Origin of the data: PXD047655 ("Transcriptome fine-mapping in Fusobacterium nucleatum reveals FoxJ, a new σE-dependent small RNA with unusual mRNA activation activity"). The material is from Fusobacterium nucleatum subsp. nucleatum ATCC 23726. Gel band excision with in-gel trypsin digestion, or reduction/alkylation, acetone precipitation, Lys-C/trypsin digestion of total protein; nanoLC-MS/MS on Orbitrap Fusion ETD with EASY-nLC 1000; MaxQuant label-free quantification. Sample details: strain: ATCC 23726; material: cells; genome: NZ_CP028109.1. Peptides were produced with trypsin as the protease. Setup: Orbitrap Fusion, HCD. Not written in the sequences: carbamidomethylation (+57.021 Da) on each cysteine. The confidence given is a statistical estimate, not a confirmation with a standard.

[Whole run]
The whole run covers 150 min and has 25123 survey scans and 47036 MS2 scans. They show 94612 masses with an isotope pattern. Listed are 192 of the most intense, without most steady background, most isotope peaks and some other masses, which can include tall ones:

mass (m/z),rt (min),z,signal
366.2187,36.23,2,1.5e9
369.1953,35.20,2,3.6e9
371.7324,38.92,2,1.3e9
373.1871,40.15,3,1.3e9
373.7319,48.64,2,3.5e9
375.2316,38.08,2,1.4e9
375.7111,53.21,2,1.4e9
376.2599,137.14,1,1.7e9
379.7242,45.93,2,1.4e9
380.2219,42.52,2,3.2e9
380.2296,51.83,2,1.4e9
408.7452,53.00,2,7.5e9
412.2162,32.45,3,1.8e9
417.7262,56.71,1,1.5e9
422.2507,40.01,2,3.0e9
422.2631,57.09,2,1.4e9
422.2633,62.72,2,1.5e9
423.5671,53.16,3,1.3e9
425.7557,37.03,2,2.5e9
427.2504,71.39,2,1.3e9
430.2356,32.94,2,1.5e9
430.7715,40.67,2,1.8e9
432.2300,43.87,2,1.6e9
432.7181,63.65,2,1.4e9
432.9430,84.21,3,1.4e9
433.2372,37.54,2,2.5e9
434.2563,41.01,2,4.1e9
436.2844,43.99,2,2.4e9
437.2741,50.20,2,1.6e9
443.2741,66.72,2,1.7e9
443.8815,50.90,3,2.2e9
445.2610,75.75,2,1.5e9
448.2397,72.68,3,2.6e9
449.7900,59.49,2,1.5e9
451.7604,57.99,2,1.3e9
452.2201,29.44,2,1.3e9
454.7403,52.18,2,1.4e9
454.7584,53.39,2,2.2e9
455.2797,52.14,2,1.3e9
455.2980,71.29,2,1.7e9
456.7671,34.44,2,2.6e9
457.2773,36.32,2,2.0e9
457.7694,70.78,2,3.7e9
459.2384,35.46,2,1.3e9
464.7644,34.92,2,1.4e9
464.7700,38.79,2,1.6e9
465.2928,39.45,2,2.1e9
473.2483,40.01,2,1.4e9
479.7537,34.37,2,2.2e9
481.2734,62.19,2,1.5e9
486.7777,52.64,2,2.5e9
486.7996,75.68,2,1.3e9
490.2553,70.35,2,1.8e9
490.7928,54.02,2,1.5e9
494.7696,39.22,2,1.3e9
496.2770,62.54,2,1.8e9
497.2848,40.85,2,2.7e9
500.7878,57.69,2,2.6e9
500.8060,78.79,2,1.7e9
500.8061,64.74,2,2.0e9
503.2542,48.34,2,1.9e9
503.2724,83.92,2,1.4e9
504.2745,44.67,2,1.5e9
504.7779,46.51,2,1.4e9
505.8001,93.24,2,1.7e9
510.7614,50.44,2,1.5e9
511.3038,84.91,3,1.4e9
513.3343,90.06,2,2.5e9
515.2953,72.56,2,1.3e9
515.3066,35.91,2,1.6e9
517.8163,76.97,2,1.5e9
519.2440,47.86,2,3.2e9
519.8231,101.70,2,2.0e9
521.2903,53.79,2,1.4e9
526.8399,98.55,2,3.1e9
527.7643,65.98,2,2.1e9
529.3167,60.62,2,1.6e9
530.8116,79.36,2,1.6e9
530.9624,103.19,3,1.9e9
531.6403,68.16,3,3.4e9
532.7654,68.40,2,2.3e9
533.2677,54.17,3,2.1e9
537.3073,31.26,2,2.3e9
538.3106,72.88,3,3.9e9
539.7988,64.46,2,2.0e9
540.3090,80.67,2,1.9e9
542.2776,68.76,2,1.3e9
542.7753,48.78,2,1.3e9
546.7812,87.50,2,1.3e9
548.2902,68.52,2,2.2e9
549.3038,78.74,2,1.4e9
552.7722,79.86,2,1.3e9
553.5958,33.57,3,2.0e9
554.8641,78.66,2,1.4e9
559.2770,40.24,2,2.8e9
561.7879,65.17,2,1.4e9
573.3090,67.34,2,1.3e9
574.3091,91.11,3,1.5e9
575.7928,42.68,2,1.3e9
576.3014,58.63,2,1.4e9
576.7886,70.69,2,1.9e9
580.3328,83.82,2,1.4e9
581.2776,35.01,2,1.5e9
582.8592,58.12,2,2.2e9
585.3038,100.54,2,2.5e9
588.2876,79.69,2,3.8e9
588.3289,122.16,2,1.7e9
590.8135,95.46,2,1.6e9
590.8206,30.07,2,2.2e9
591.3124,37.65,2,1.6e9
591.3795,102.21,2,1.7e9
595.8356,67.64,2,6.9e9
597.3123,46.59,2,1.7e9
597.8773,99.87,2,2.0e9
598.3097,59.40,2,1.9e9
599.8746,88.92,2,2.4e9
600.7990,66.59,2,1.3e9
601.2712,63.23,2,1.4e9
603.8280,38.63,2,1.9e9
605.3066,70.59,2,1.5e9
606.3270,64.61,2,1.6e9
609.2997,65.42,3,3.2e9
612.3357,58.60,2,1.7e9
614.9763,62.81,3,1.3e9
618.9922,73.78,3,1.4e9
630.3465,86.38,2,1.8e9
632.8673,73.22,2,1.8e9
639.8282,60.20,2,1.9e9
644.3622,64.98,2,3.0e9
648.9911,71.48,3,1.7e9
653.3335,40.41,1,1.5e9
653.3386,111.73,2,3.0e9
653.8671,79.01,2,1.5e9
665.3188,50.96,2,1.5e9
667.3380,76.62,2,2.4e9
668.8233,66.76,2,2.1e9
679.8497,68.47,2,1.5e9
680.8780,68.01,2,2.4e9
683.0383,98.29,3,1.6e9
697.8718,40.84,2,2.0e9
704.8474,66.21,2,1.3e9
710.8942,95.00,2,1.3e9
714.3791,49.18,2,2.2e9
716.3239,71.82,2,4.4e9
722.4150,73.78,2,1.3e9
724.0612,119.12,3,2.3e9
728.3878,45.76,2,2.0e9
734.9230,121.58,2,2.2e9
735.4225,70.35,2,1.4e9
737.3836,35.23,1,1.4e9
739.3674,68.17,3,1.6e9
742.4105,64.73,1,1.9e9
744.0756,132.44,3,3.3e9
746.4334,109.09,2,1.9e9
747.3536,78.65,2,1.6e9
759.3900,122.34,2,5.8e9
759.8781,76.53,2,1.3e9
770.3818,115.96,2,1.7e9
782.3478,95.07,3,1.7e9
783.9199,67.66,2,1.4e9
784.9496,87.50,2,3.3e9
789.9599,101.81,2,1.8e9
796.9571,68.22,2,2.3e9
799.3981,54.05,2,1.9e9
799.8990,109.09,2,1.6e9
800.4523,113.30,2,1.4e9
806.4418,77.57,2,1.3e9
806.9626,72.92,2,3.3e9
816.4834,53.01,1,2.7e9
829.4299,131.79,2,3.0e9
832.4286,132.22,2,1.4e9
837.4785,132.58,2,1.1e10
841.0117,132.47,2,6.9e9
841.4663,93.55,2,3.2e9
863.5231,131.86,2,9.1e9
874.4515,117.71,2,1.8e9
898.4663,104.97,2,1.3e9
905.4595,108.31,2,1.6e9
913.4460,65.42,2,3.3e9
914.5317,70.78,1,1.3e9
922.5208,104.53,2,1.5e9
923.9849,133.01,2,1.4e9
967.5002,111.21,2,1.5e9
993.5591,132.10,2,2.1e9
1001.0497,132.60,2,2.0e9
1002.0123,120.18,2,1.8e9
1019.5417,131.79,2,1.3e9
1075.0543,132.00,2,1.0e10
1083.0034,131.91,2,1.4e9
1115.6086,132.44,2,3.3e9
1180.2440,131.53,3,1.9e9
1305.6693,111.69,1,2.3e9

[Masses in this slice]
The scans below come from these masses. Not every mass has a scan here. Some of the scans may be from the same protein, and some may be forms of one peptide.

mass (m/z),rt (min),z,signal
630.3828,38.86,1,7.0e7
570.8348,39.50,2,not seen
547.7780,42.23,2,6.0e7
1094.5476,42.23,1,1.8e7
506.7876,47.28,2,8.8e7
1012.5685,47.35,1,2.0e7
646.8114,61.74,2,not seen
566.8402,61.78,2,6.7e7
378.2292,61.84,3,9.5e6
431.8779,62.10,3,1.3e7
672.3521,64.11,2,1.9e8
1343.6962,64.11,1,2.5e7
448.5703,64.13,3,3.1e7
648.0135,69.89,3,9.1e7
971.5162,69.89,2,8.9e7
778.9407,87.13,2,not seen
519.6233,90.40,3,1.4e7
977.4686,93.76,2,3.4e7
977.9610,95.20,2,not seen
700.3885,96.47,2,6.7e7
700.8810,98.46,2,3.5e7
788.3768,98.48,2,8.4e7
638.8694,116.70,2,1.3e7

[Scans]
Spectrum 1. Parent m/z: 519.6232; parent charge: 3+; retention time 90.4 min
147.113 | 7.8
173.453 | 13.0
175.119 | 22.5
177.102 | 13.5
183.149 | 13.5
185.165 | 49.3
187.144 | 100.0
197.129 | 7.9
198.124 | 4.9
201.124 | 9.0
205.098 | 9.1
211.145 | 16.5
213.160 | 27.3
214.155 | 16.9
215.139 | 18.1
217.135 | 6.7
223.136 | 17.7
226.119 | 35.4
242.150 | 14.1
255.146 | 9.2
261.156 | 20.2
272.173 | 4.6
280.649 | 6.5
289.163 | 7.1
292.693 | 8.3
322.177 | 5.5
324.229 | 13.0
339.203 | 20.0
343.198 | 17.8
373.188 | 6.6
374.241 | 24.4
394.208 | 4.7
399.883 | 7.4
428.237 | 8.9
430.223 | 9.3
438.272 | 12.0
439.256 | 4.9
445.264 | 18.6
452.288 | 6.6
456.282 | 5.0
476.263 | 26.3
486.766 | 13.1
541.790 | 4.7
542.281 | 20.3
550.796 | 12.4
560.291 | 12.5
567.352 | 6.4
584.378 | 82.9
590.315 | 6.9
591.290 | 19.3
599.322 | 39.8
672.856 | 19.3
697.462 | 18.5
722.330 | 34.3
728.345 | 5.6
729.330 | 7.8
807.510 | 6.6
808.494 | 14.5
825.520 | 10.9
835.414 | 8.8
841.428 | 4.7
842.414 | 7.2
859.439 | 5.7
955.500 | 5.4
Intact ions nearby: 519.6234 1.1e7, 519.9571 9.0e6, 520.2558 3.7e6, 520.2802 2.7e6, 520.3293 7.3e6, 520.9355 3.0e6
Assigned peaks:
- y1, 175.119
- y3, 445.264
- y3^2, 223.136
- y4, 560.291
- y4^2, 280.649
- y7, 859.439
- y7^2, 430.223
- y8^2, 486.766
- y9^2, 550.796
- y10^2, 599.322
- y10^3, 399.883
- y11^2, 672.856
- b2, 213.160
- y3-NH3, 428.237
- y6-H2O, 728.345
- y6-NH3, 729.330
- y7-H2O, 841.428
- y7-NH3, 842.414
- y8-NH3, 955.500
- y9-H2O^2, 541.790
- y9-NH3^2, 542.281
- y10-H2O^2, 590.315
- a2, 185.165
- internal PQI, 339.203
- internal FPQ, 373.188
- internal PQIL, 452.288
First choice: IVFPQILGEN(+0.98)NRR
Confidence: 0.99
Also possible: none
Source protein: Pyridine nucleotide-disulfide oxidoreductase (HMPREF0397_1349, D5RDR4)

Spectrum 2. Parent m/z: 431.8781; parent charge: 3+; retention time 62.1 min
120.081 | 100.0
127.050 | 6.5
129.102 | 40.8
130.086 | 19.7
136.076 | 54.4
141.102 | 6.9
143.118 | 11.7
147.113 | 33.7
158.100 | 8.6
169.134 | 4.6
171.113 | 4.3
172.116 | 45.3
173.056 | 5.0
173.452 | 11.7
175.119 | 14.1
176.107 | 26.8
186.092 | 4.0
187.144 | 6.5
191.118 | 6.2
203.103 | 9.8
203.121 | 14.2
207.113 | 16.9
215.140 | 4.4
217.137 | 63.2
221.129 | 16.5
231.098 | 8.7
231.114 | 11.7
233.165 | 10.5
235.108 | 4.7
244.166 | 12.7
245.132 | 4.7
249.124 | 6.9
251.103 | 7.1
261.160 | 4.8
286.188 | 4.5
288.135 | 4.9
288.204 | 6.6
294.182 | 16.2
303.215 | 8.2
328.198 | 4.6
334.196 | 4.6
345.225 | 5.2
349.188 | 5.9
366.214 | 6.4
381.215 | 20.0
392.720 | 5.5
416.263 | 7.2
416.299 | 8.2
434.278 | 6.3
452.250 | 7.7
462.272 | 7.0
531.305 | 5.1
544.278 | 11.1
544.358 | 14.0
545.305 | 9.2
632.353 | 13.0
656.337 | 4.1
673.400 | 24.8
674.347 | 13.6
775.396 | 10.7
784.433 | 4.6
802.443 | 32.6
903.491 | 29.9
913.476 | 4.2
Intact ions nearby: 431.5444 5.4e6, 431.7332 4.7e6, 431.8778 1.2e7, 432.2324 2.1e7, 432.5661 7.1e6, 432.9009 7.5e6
Assigned peaks:
- y1, 147.113
- y2, 294.182
- y3, 381.215
- y4, 544.278
- b3, 349.188
- b4, 462.272
- y1-H2O, 129.102
- y1-NH3, 130.086
- a4, 434.278
- Imm-F, 120.081
- Imm-Y, 136.076
First choice: KYGIDGDYSFK at M+1
Confidence: 0.99
Also possible: none
Source protein: Pyridine nucleotide-disulfide oxidoreductase (HMPREF0397_1349, D5RDR4)

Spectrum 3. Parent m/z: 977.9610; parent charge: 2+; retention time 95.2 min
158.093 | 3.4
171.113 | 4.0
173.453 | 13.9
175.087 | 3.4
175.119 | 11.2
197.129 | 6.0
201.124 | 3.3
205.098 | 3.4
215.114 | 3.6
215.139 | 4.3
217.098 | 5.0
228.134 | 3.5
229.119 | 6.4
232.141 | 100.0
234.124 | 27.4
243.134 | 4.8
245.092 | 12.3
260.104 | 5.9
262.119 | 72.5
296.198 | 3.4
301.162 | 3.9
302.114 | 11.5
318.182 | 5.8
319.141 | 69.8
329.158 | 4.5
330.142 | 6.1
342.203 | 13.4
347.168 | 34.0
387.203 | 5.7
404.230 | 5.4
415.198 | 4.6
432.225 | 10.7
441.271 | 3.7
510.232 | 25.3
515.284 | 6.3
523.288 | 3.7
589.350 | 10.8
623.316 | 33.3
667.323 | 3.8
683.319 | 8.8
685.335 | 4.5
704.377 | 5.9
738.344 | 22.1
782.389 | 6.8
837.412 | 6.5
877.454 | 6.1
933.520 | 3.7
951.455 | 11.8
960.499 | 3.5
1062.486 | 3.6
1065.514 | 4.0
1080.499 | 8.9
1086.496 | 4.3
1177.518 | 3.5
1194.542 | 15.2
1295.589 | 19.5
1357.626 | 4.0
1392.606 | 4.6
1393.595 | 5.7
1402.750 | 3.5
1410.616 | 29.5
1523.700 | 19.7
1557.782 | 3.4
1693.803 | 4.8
Assigned peaks:
- y1, 175.119
- y2, 232.141
- y3, 347.168
- y4, 510.232
- y5, 623.316
- y6, 738.344
- y7, 837.412
- y8, 951.455
- y9, 1080.499
- y10, 1194.542
- y11, 1295.589
- y12, 1410.616
- y13, 1523.700
- y15, 1693.803
- b2, 262.119
- b3, 319.141
- b4, 432.225
- y1-NH3, 158.093
- y2-NH3, 215.114
- y3-H2O, 329.158
- y3-NH3, 330.142
- y9-H2O, 1062.486
- y10-NH3, 1177.518
- y12-H2O, 1392.606
- y12-NH3, 1393.595
- b2-NH3, 245.092
- b3-NH3, 302.114
- b4-NH3, 415.198
- a2, 234.124
- a4, 404.230
- internal GL, 171.113
- internal LD-CO, 201.124
- internal FG, 205.098
- internal LD, 229.119
- internal FGL, 318.182
- internal LLD, 342.203
First choice: NFGLLDTNENVDIYN(+0.98)GR
Confidence: 0.80
Also possible: NFGILDTNENVDIYN(+0.98)GR (confidence 0.15)
These differ only by I and L, which have the same mass.
Source protein: Pyridine nucleotide-disulfide oxidoreductase (HMPREF0397_1349, D5RDR4)

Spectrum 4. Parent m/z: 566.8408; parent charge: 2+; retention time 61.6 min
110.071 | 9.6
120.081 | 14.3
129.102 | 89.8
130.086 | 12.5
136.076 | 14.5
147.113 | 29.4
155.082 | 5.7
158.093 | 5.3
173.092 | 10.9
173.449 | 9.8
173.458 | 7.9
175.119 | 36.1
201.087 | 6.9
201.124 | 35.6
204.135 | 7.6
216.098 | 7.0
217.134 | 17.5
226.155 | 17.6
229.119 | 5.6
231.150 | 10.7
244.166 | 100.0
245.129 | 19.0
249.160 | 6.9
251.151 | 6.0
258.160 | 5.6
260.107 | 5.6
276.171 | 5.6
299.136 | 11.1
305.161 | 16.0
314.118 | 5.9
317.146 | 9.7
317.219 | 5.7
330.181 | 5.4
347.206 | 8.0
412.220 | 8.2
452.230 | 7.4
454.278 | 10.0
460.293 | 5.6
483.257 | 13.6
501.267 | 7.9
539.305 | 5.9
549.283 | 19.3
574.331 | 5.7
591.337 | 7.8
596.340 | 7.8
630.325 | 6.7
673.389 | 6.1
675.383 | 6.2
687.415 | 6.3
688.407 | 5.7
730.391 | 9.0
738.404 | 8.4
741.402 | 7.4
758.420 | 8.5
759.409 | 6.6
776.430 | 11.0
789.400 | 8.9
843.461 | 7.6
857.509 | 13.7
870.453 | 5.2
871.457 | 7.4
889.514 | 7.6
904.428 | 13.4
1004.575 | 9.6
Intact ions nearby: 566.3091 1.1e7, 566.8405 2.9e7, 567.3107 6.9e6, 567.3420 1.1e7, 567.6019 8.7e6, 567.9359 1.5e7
Assigned peaks:
- y1, 147.113
- y2, 244.166
- y6, 673.389
- y8, 857.509
- y9, 1004.575
- b2, 276.171
- b3, 347.206
- b4, 460.293
- b6, 675.383
- b7, 776.430
- b8, 889.514
- y1-H2O, 129.102
- y1-NH3, 130.086
- y2-H2O, 226.155
- b2-H2O, 258.160
- b3-NH3, 330.181
- b7-H2O, 758.420
- b7-NH3, 759.409
- internal TNT-H2O, 299.136
- internal TNT, 317.146
- Imm-F, 120.081
First choice: KFALTNTIPK
Confidence: 0.99
Also possible: none
Source protein: Pyridine nucleotide-disulfide oxidoreductase (HMPREF0397_1349, D5RDR4)
Likely interfering peptide: EAM(+15.99)QMGAEVFHHLGK (3+), giving b2 201.087, y2 204.135, y3 317.219, y4 454.278, y5 591.337, y6 738.404

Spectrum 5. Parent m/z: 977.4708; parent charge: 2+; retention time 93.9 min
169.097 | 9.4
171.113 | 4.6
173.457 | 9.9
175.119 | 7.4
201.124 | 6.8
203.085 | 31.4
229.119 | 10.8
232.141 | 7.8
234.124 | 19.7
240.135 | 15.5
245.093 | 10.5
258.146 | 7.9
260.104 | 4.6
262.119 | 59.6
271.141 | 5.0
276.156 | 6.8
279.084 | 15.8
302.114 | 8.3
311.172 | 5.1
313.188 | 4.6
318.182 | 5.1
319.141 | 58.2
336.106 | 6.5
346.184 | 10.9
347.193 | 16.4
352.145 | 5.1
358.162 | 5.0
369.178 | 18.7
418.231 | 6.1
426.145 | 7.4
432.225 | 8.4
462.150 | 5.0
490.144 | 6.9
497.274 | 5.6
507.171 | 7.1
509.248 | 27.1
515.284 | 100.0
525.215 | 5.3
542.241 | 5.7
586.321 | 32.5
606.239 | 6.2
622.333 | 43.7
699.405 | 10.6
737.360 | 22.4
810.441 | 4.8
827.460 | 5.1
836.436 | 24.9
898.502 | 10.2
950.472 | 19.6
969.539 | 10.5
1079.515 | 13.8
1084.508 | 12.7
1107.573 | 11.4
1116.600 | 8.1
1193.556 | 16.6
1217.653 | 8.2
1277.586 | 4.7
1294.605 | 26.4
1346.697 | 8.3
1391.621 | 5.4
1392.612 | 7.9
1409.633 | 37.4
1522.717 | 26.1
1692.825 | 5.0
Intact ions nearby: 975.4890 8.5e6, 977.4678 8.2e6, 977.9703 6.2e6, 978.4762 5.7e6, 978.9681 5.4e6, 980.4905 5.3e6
Assigned peaks:
- y1, 175.119
- y2, 232.141
- y3, 346.184
- y4, 509.248
- y5, 622.333
- y6, 737.360
- y7, 836.436
- y8, 950.472
- y9, 1079.515
- y10, 1193.556
- y11, 1294.605
- y12, 1409.633
- y13, 1522.717
- y15, 1692.825
- b2, 262.119
- b3, 319.141
- b4, 432.225
- y11-NH3, 1277.586
- y12-H2O, 1391.621
- y12-NH3, 1392.612
- b2-NH3, 245.093
- b3-NH3, 302.114
- a2, 234.124
- internal GL, 171.113
- internal LD-CO, 201.124
- internal LD, 229.119
- internal FGL, 318.182
First choice: NFGLLDTNENVDIYNGR
Confidence: 0.50
Also possible: NFGILDTNENVDIYNGR (confidence 0.50)
These differ only by I and L, which have the same mass.
Source protein: Pyridine nucleotide-disulfide oxidoreductase (HMPREF0397_1349, D5RDR4)
Likely interfering peptide: M(+15.99)MGGNVETFAAQLAPAAEK (2+), giving y2 276.156, b2 279.084, b3 336.106, y3 347.193, y4 418.231, b5 507.171, y5 515.284, y6 586.321, b6 606.239, y7 699.405, y8 827.460, y9 898.502, y10 969.539, y11 1116.600, y12 1217.653, y13 1346.697

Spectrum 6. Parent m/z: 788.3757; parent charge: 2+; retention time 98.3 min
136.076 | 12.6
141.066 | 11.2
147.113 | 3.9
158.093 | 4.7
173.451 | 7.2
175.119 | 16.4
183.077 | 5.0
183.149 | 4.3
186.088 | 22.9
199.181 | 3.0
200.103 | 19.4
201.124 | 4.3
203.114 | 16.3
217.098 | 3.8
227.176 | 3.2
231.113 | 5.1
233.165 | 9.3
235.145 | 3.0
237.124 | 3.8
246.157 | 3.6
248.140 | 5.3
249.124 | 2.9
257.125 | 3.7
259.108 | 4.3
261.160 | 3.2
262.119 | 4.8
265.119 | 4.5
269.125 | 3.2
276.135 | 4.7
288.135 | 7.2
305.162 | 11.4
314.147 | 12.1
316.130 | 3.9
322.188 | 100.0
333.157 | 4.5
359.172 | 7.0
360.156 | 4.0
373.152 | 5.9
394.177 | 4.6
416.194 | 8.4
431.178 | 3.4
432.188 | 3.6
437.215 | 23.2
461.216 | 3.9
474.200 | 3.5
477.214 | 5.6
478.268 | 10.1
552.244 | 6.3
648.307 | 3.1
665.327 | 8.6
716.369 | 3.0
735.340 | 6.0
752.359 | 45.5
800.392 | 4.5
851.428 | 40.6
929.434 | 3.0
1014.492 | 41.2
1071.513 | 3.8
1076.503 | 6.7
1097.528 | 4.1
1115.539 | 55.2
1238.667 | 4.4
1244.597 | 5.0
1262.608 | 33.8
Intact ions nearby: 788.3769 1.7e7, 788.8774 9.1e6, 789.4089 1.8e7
Assigned peaks:
- y1, 175.119
- y2, 322.188
- y3, 437.215
- y4, 552.244
- y5, 665.327
- y6, 752.359
- y7, 851.428
- y8, 1014.492
- y9, 1115.539
- y10, 1262.608
- b3, 186.088
- b4, 314.147
- b5, 461.216
- y2-NH3, 305.162
- y6-NH3, 735.340
- y9-H2O, 1097.528
- y10-H2O, 1244.597
- a3, 158.093
- internal AQ, 200.103
- internal SL, 201.124
- internal FT-H2O, 231.113
- internal TY-CO, 237.124
- internal QF-CO, 248.140
- internal FT, 249.124
- internal GAQ, 257.125
- internal TY, 265.119
- internal QF, 276.135
- internal SLDD, 431.178
- Imm-Y, 136.076
First choice: GGAQFTYVSLDDFR
Confidence: 0.99
Also possible: none
Source protein: Pyridine nucleotide-disulfide oxidoreductase (HMPREF0397_1349, D5RDR4)

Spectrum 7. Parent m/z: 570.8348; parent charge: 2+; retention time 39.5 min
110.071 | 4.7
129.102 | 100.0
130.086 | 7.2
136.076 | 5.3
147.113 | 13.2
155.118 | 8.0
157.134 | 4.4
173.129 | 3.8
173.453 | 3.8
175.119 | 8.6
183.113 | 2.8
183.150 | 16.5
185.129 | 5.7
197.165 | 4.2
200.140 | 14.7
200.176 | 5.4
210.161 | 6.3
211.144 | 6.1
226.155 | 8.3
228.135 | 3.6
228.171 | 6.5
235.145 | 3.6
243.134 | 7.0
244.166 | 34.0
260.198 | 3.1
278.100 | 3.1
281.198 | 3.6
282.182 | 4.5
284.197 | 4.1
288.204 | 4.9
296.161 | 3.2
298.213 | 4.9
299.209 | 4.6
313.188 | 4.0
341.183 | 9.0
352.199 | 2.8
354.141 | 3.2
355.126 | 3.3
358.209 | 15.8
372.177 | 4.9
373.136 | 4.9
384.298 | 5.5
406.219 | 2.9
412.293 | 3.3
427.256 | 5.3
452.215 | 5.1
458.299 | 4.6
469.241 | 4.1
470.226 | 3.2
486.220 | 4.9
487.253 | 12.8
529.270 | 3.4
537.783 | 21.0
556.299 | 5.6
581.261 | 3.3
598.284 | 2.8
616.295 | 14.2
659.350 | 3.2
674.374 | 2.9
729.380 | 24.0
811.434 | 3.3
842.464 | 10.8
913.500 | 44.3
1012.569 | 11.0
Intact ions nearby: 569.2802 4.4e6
Assigned peaks:
- y1, 147.113
- y2, 244.166
- y3, 358.209
- y4, 487.253
- y5, 616.295
- y6, 729.380
- y7, 842.464
- y8, 913.500
- y9, 1012.569
- b2, 228.171
- b3, 299.209
- b4, 412.293
- y1-H2O, 129.102
- y1-NH3, 130.086
- y2-H2O, 226.155
- y3-NH3, 341.183
- y4-H2O, 469.241
- y4-NH3, 470.226
- y5-H2O, 598.284
- b2-H2O, 210.161
- b2-NH3, 211.144
- b3-H2O, 281.198
- b3-NH3, 282.182
- a2, 200.176
- a4, 384.298
- internal AI-CO, 157.134
- internal AI, 185.129
- internal IE, 243.134
- internal VAI, 284.197
- internal AII, 298.213
- internal EEN-H2O, 355.126
- internal IEE, 372.177
- internal EEN, 373.136
- internal AIIE, 427.256
- internal IEEN, 486.220
First choice: KVAIIEENPK
Confidence: 0.99
Also possible: none
Source protein: Pyridine nucleotide-disulfide oxidoreductase (HMPREF0397_1349, D5RDR4)

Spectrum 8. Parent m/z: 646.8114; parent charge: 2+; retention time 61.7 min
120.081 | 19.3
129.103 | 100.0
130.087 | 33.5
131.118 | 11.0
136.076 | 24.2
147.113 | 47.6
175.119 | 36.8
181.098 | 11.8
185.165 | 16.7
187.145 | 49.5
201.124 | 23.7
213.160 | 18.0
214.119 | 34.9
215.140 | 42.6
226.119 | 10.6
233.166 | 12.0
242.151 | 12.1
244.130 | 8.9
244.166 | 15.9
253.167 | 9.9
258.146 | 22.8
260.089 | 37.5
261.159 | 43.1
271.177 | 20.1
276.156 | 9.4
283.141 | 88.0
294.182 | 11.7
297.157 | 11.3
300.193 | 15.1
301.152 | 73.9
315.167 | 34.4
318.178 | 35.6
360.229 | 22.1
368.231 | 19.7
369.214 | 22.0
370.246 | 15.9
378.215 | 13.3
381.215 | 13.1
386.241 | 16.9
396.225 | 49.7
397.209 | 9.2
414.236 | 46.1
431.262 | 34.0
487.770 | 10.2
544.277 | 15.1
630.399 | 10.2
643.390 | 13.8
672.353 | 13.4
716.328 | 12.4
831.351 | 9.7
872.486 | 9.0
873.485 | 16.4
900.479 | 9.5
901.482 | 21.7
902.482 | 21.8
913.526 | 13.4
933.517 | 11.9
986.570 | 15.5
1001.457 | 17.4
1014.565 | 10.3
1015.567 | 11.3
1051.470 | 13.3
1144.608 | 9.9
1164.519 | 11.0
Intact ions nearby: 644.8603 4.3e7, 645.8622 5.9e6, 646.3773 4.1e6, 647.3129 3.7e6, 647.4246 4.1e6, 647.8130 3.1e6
Assigned peaks:
- y1, 147.113
- y2, 294.182
- y3, 381.215
- y4, 544.277
- y6, 716.328
- y7, 831.351
- y9, 1001.457
- y10, 1164.519
- y1-H2O, 129.103
- y1-NH3, 130.087
- Imm-F, 120.081
- Imm-Y, 136.076
First choice: KYGIDGDYSFK
Confidence: 0.90
Also possible: none
Source protein: Pyridine nucleotide-disulfide oxidoreductase (HMPREF0397_1349, D5RDR4)

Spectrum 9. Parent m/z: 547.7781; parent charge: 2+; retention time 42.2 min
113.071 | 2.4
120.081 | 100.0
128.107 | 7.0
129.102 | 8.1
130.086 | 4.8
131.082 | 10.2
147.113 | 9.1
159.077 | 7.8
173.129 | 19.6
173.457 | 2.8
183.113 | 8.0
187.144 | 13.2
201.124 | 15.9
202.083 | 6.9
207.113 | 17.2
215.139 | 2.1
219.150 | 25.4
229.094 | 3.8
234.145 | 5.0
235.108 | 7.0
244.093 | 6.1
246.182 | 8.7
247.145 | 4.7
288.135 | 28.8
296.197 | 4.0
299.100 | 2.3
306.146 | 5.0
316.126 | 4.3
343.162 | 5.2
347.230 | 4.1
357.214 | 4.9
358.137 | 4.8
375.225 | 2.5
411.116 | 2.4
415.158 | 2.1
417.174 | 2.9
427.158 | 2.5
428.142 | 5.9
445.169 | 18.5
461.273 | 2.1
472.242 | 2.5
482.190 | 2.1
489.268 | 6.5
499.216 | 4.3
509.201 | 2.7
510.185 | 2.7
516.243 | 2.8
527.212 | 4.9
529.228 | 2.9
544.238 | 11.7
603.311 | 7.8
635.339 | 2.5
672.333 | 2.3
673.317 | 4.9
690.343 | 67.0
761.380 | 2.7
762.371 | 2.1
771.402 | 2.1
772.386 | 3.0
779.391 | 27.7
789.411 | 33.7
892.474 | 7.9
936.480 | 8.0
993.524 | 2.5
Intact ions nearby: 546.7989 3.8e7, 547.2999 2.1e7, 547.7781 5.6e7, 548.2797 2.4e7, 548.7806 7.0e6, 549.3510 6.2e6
Assigned peaks:
- y1, 147.113
- y2, 246.182
- y3, 375.225
- y4, 489.268
- y5, 603.311
- y6, 690.343
- y7, 789.411
- y8, 936.480
- b2, 159.077
- b3, 306.146
- y1-H2O, 129.102
- y1-NH3, 130.086
- y3-H2O, 357.214
- y4-NH3, 472.242
- y6-H2O, 672.333
- y6-NH3, 673.317
- y7-H2O, 771.402
- y7-NH3, 772.386
- b3-H2O, 288.135
- a2, 131.082
- internal SN, 202.083
- internal SF-CO, 207.113
- internal FV-CO, 219.150
- internal NN, 229.094
- internal SF, 235.108
- internal NE, 244.093
- internal FV, 247.145
- internal SNN, 316.126
- internal NEV, 343.162
- internal NNE, 358.137
- internal SNNE, 445.169
- Imm-F, 120.081
First choice: ASFVSNNEVK
Confidence: 0.99
Also possible: none
Source protein: Pyridine nucleotide-disulfide oxidoreductase (HMPREF0397_1349, D5RDR4)
Likely interfering peptide: VTISGSSNLSK (2+), giving b2 201.124, y2 234.145, y3 347.230, y4 461.273, y6 635.339, y8 779.391, y9 892.474, y10 993.524

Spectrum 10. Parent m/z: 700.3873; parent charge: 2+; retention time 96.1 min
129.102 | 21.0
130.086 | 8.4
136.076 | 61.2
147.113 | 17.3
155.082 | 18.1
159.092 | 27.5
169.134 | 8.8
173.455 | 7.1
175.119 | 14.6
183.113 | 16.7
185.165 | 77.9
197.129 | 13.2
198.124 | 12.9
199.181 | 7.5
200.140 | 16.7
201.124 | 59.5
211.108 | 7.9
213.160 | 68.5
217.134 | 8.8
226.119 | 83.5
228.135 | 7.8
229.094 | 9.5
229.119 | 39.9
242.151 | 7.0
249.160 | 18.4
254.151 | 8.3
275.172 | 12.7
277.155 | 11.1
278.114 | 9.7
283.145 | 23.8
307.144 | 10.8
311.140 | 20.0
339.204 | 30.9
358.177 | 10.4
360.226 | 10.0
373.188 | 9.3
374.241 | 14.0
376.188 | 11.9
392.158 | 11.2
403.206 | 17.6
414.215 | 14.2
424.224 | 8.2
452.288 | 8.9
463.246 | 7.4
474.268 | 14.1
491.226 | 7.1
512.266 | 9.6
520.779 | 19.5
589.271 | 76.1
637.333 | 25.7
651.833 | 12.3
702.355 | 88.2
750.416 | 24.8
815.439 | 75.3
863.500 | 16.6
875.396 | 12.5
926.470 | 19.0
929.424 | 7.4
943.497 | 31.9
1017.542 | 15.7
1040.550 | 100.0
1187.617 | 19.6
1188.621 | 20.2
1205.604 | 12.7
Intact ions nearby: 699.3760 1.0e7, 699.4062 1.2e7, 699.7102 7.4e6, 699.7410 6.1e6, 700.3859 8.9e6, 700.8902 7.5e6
Against scan 1, this peptide measures about 157.09 Da lighter. Shared peaks include that scan's b2 and y1. Shifted by that mass, divided by the ion's charge: that scan's y4 to 403.206 (y3 here), y7 to 702.355 (y6 here), y10^2 to 520.779 (y9^2 here).
Assigned peaks:
- y1, 175.119
- y3, 403.206
- y5, 589.271
- y6, 702.355
- y7, 815.439
- y8, 943.497
- y9, 1040.550
- y9^2, 520.779
- y10, 1187.617
- b2, 213.160
- b3, 360.226
- y8-NH3, 926.470
- y8-H2O^2, 463.246
- y9-NH3^2, 512.266
- a2, 185.165
- internal PQ-CO, 198.124
- internal PQ, 226.119
- internal NN, 229.094
- internal QI, 242.151
- internal PQI, 339.204
- internal FPQ, 373.188
- internal PQIL, 452.288
- y10 isotope, 1188.621
First choice: IVFPQILGENNR
Confidence: 0.99
Also possible: none
Source protein: Pyridine nucleotide-disulfide oxidoreductase (HMPREF0397_1349, D5RDR4)
Likely interfering peptide: VPGMGGAMDLVVGAK (2+), giving y1 147.113, b2 197.129, b3 254.151, y3 275.172, y4 374.241, b10 929.424, y11 1017.542, y13 1205.604

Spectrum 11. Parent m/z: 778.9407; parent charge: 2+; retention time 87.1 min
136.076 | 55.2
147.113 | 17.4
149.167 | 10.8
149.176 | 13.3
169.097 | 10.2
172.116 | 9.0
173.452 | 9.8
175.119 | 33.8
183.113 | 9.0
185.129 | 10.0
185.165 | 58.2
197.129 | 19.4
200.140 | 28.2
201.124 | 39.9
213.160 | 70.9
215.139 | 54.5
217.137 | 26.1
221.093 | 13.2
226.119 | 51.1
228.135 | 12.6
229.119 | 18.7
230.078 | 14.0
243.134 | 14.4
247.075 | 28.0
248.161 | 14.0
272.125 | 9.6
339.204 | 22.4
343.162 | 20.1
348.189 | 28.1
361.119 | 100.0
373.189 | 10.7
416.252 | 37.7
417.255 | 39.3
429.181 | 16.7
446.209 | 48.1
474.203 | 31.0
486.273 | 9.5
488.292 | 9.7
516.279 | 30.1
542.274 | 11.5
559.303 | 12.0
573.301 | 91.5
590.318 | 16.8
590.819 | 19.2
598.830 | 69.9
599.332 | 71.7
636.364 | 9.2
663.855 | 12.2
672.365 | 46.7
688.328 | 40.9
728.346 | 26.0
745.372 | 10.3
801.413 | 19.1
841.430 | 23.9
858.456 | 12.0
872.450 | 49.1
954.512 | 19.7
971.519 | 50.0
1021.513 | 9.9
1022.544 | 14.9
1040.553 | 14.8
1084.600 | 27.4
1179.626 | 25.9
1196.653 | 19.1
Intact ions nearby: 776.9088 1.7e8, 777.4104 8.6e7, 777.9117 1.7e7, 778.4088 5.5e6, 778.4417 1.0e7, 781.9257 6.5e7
Assigned peaks:
- y1, 175.119
- y4, 559.303
- y6, 745.372
- y6^2, 373.189
- y7, 858.456
- y8^2, 486.273
- y10, 1196.653
- y10^2, 598.830
- y11^2, 672.365
- b2, 213.160
- y4-NH3, 542.274
- y6-NH3, 728.346
- y7-NH3, 841.430
- y8-NH3, 954.512
- y10-NH3, 1179.626
- y10-NH3^2, 590.318
- y11-NH3^2, 663.855
- a2, 185.165
- internal PQI, 339.204
- y10-NH3^2 isotope, 590.819
- y10^2 isotope, 599.332
First choice: IVFPQILGENNRR at M+1
Confidence: 0.99
Also possible: none
Source protein: Pyridine nucleotide-disulfide oxidoreductase (HMPREF0397_1349, D5RDR4)

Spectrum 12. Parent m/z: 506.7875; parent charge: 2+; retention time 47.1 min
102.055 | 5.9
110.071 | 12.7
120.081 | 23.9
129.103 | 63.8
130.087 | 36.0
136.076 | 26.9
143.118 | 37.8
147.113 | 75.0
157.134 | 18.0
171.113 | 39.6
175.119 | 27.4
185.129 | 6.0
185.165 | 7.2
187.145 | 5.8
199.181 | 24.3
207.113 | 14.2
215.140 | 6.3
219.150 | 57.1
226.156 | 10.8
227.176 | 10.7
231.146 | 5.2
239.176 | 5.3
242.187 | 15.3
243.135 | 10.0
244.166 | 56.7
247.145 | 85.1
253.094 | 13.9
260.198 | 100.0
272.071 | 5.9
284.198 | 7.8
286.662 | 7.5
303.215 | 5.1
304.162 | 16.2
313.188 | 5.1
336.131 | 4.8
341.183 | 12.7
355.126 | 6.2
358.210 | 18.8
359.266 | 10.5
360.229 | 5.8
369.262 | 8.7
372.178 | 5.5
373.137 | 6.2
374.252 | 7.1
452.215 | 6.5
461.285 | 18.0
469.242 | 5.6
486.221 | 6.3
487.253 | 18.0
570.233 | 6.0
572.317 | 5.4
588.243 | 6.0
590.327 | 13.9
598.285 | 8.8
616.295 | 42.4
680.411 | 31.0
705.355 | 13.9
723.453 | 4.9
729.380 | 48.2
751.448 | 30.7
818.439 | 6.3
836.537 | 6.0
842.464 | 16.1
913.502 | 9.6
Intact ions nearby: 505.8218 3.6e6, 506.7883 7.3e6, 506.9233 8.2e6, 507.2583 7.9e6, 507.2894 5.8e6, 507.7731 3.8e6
Relative to scan 7, the neutral mass is about 128.09 Da lighter. Shared peaks include that scan's y1, y2, y3, y4, y5, y6, y7 and y8. Moved by the same mass: scan 7's b3 to 171.113 (b2 here), b4 to 284.198 (b3 here).
Assigned peaks:
- y1, 147.113
- y2, 244.166
- y3, 358.210
- y4, 487.253
- y5, 616.295
- y6, 729.380
- y7, 842.464
- y8, 913.502
- b2, 171.113
- b3, 284.198
- y1-H2O, 129.103
- y1-NH3, 130.087
- y2-H2O, 226.156
- y3-NH3, 341.183
- y4-H2O, 469.242
- y5-H2O, 598.285
- a2, 143.118
- internal EEN-H2O, 355.126
- internal IEE, 372.178
- internal EEN, 373.137
- internal IEEN, 486.221
- Imm-E, 102.055
First choice: VAIIEENPK
Confidence: 0.99
Also possible: none
Source protein: Pyridine nucleotide-disulfide oxidoreductase (HMPREF0397_1349, D5RDR4)
Likely interfering peptide: AYDHTLLDESAKR (3+), giving y1 175.119, y2 303.215, y3 374.252, y4 461.285, b5 588.243, y5 590.327, y6 705.355, y7 818.439

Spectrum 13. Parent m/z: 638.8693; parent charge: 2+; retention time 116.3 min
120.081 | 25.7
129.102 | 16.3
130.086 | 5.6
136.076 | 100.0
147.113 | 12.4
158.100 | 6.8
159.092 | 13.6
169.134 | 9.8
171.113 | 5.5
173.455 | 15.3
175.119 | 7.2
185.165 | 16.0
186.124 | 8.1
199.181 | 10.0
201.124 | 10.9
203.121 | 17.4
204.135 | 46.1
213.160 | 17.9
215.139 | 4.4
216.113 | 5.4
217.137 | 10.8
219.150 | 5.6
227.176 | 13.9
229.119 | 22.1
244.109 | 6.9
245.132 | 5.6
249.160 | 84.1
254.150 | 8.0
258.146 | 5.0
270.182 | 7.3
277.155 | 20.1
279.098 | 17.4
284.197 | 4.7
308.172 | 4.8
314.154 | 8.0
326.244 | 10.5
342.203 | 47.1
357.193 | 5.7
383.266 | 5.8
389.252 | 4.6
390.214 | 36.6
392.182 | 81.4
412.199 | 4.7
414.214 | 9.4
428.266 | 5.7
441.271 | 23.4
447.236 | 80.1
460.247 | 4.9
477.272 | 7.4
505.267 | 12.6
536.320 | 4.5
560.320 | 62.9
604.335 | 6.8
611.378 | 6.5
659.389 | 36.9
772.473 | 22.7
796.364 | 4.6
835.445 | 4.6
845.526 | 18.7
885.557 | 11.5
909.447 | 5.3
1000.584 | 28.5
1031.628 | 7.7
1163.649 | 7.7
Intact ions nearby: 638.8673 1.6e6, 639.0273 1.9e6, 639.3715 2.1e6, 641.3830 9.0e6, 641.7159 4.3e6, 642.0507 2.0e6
Assigned peaks:
- y1, 147.113
- y2, 204.135
- y3, 390.214
- y4, 447.236
- y5, 560.320
- y6, 659.389
- y7, 772.473
- y8, 885.557
- y9, 1000.584
- y10, 1163.649
- b2, 277.155
- b3, 392.182
- b4, 505.267
- y1-H2O, 129.102
- y1-NH3, 130.086
- y2-H2O, 186.124
- a2, 249.160
- a4, 477.272
- internal IG, 171.113
- internal LV-CO, 185.165
- internal LL-CO, 199.181
- internal DL-CO, 201.124
- internal LV, 213.160
- internal GW-CO, 216.113
- internal LL, 227.176
- internal DL, 229.119
- internal GW, 244.109
- internal VIG, 270.182
- internal YD, 279.098
- internal LLV, 326.244
- internal DLL, 342.203
- internal IGW, 357.193
- internal LVIG, 383.266
- internal IGWG, 414.214
- internal DLLV, 441.271
- Imm-Y, 136.076
- Imm-W, 159.092
First choice: IYDLLVIGWGK
Confidence: 0.99
Also possible: none
Source protein: Pyridine nucleotide-disulfide oxidoreductase (HMPREF0397_1349, D5RDR4)

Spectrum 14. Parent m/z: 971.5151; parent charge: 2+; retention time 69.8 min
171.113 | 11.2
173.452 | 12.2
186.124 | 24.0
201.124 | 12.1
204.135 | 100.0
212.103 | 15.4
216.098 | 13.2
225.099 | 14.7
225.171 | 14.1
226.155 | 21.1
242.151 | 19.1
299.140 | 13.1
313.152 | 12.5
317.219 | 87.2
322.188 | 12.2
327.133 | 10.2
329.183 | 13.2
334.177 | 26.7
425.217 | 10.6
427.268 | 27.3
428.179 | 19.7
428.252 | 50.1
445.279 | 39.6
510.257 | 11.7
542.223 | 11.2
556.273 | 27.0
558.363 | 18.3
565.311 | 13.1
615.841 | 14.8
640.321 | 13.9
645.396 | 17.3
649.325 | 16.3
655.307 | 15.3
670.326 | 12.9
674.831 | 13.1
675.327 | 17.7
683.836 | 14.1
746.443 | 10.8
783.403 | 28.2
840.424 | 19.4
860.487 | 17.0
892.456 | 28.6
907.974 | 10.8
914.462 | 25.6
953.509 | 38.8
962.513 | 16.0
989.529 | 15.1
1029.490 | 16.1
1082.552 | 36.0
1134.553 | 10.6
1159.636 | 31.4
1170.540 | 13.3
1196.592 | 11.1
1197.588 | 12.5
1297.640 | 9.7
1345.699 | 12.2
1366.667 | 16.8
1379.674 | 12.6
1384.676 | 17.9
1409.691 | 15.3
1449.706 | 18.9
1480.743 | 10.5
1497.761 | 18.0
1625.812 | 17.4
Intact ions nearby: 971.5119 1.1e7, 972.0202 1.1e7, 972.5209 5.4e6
Assigned peaks:
- y2, 204.135
- y3, 317.219
- y4, 445.279
- y5, 558.363
- y6, 645.396
- y7, 746.443
- y8, 860.487
- y9, 989.529
- y11, 1159.636
- b2, 226.155
- b5, 556.273
- b7, 783.403
- b8, 840.424
- b9, 953.509
- b10, 1082.552
- b11, 1196.592
- b12, 1297.640
- b12^2, 649.325
- b13, 1384.676
- b14, 1497.761
- b15, 1625.812
- y2-H2O, 186.124
- y4-H2O, 427.268
- y4-NH3, 428.252
- b3-H2O, 322.188
- b12-H2O^2, 640.321
- b13-H2O, 1366.667
- b13-H2O^2, 683.836
- b14-NH3, 1480.743
- p-H2O^2, 962.513
- internal LG, 171.113
- internal SI, 201.124
- internal PN, 212.103
- internal NT, 216.098
- internal IQ, 242.151
- internal PNT, 313.152
- internal SIQ, 329.183
- internal PNTD, 428.179
- internal PNTDN, 542.223
- internal PNTDNL, 655.307
- b11 isotope, 1197.588
First choice: KPNTDNLGLENTSIQLGK
Confidence: 0.99
Also possible: none
Source protein: Pyridine nucleotide-disulfide oxidoreductase (HMPREF0397_1349, D5RDR4)

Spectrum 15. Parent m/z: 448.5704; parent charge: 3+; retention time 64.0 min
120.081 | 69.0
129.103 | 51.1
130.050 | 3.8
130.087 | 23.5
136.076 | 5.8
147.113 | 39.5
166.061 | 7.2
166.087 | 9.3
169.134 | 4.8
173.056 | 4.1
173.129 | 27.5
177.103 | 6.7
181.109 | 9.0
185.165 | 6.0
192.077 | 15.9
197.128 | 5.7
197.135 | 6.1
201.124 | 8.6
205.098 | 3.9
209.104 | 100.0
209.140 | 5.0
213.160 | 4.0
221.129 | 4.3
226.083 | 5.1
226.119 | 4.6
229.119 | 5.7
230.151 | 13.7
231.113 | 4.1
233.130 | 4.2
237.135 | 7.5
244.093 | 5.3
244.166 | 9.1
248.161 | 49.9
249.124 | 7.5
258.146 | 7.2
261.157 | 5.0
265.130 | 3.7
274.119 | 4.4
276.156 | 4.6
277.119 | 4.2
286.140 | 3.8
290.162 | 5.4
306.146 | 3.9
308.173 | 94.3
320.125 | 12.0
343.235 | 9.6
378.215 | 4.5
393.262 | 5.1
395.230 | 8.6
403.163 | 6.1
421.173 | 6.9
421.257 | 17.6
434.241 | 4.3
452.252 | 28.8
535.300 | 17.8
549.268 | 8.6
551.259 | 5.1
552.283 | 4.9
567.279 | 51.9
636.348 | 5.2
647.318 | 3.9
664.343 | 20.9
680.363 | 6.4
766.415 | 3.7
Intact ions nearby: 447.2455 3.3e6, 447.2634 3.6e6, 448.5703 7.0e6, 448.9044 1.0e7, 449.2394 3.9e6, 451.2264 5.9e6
Assigned peaks:
- y1, 147.113
- y2, 248.161
- y3, 395.230
- y4, 452.252
- y5, 567.279
- y6, 680.363
- b2, 209.104
- b3, 308.173
- b4, 421.257
- b5, 535.300
- b6, 664.343
- y1-H2O, 129.103
- y1-NH3, 130.087
- y2-H2O, 230.151
- y4-H2O, 434.241
- y5-H2O, 549.268
- b3-H2O, 290.162
- b6-NH3, 647.318
- a2, 181.109
- a4, 393.262
- a6, 636.348
- internal DG, 173.056
- internal GF-CO, 177.103
- internal VI-CO, 185.165
- internal ID-CO, 201.124
- internal GF, 205.098
- internal HV-CO, 209.140
- internal VI, 213.160
- internal FT-CO, 221.129
- internal NE-H2O, 226.083
- internal ID, 229.119
- internal FT-H2O, 231.113
- internal HV, 237.135
- internal NE, 244.093
- internal FT, 249.124
- internal IDG, 286.140
- internal GFT, 306.146
- internal DGF, 320.125
- internal DGFT, 421.173
- Imm-F, 120.081
First choice: AHVINEIDGFTK
Confidence: 0.99
Also possible: none
Source protein: Pyridine nucleotide-disulfide oxidoreductase (HMPREF0397_1349, D5RDR4)

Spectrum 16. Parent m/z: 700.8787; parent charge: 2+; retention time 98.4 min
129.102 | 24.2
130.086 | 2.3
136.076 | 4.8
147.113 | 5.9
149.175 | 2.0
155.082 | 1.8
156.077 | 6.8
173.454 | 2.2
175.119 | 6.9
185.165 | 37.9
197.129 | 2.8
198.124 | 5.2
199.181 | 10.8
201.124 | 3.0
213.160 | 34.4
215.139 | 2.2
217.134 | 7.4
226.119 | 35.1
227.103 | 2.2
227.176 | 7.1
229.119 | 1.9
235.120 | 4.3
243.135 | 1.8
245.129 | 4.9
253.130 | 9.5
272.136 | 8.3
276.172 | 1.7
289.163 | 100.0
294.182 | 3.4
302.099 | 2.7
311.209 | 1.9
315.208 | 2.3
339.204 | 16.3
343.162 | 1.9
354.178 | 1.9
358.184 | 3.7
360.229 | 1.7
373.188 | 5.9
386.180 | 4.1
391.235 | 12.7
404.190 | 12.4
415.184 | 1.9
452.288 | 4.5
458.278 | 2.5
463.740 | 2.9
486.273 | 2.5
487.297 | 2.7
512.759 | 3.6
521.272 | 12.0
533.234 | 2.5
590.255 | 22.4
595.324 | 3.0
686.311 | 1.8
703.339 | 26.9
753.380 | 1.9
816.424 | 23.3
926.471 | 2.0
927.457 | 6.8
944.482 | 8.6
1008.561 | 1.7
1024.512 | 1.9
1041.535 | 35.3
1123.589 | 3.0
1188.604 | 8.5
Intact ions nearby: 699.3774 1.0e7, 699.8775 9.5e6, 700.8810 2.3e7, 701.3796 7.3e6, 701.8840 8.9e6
Relative to scan 10, the neutral mass is about 0.98 Da heavier. Shared peaks include that scan's b2, b3 and y1. Moved by the same mass: scan 10's y3 to 404.190, y5 to 590.255, y6 to 703.339, y7 to 816.424, y8 to 944.482.
Assigned peaks:
- y1, 175.119
- y2, 289.163
- y3, 404.190
- y4, 533.234
- y5, 590.255
- y6, 703.339
- y7, 816.424
- y8, 944.482
- y9, 1041.535
- y9^2, 521.272
- y10, 1188.604
- b2, 213.160
- b3, 360.229
- y2-NH3, 272.136
- y3-H2O, 386.180
- y6-NH3, 686.311
- y8-H2O, 926.471
- y8-NH3, 927.457
- y8-H2O^2, 463.740
- y9-NH3, 1024.512
- y9-NH3^2, 512.759
- a2, 185.165
- internal PQ-CO, 198.124
- internal IL-CO, 199.181
- internal FP-CO, 217.134
- internal PQ, 226.119
- internal IL, 227.176
- internal FP, 245.129
- internal GEN(+0.98), 302.099
- internal PQI, 339.204
- internal FPQ, 373.188
- internal LGEN(+0.98), 415.184
- internal PQIL, 452.288
- internal FPQI, 486.273
First choice: IVFPQILGEN(+0.98)NR
Confidence: 0.99
Also possible: none
Source protein: Pyridine nucleotide-disulfide oxidoreductase (HMPREF0397_1349, D5RDR4)

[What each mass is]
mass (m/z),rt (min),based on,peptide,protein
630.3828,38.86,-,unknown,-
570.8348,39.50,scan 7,KVAIIEENPK,Pyridine nucleotide-disulfide oxidoreductase (D5RDR4)
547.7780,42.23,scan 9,ASFVSNNEVK,Pyridine nucleotide-disulfide oxidoreductase (D5RDR4)
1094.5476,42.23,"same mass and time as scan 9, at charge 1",ASFVSNNEVK,Pyridine nucleotide-disulfide oxidoreductase (D5RDR4)
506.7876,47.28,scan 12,VAIIEENPK,Pyridine nucleotide-disulfide oxidoreductase (D5RDR4)
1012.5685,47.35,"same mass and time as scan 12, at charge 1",VAIIEENPK,Pyridine nucleotide-disulfide oxidoreductase (D5RDR4)
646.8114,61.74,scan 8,KYGIDGDYSFK,Pyridine nucleotide-disulfide oxidoreductase (D5RDR4)
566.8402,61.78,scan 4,KFALTNTIPK,Pyridine nucleotide-disulfide oxidoreductase (D5RDR4)
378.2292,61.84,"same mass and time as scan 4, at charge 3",KFALTNTIPK,Pyridine nucleotide-disulfide oxidoreductase (D5RDR4)
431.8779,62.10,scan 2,KYGIDGDYSFK at M+1,Pyridine nucleotide-disulfide oxidoreductase (D5RDR4)
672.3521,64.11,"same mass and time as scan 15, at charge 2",AHVINEIDGFTK,Pyridine nucleotide-disulfide oxidoreductase (D5RDR4)
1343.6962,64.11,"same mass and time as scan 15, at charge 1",AHVINEIDGFTK,Pyridine nucleotide-disulfide oxidoreductase (D5RDR4)
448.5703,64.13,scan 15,AHVINEIDGFTK,Pyridine nucleotide-disulfide oxidoreductase (D5RDR4)
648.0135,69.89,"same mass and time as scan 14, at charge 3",KPNTDNLGLENTSIQLGK,Pyridine nucleotide-disulfide oxidoreductase (D5RDR4)
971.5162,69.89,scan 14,KPNTDNLGLENTSIQLGK,Pyridine nucleotide-disulfide oxidoreductase (D5RDR4)
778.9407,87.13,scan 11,IVFPQILGENNRR at M+1,Pyridine nucleotide-disulfide oxidoreductase (D5RDR4)
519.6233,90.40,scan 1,IVFPQILGEN(+0.98)NRR,Pyridine nucleotide-disulfide oxidoreductase (D5RDR4)
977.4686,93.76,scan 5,NFGLLDTNENVDIYNGR (I or L uncertain),Pyridine nucleotide-disulfide oxidoreductase (D5RDR4)
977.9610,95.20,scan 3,NFGLLDTNENVDIYN(+0.98)GR (I or L uncertain),Pyridine nucleotide-disulfide oxidoreductase (D5RDR4)
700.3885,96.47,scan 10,IVFPQILGENNR,Pyridine nucleotide-disulfide oxidoreductase (D5RDR4)
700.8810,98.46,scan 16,IVFPQILGEN(+0.98)NR,Pyridine nucleotide-disulfide oxidoreductase (D5RDR4)
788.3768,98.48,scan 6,GGAQFTYVSLDDFR,Pyridine nucleotide-disulfide oxidoreductase (D5RDR4)
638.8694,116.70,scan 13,IYDLLVIGWGK,Pyridine nucleotide-disulfide oxidoreductase (D5RDR4)

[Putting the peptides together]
- Scans 1, 2, 3, 4, 5, 6, 7, 8, 9, 10, 11, 12, 13, 14, 15 and 16: 12 peptides of Pyridine nucleotide-disulfide oxidoreductase (HMPREF0397_1349, D5RDR4). These scans cover residues 4-14, 29-38, 67-77, 99-125, 274-291, 316-342 and 380-401 of its 459 residues.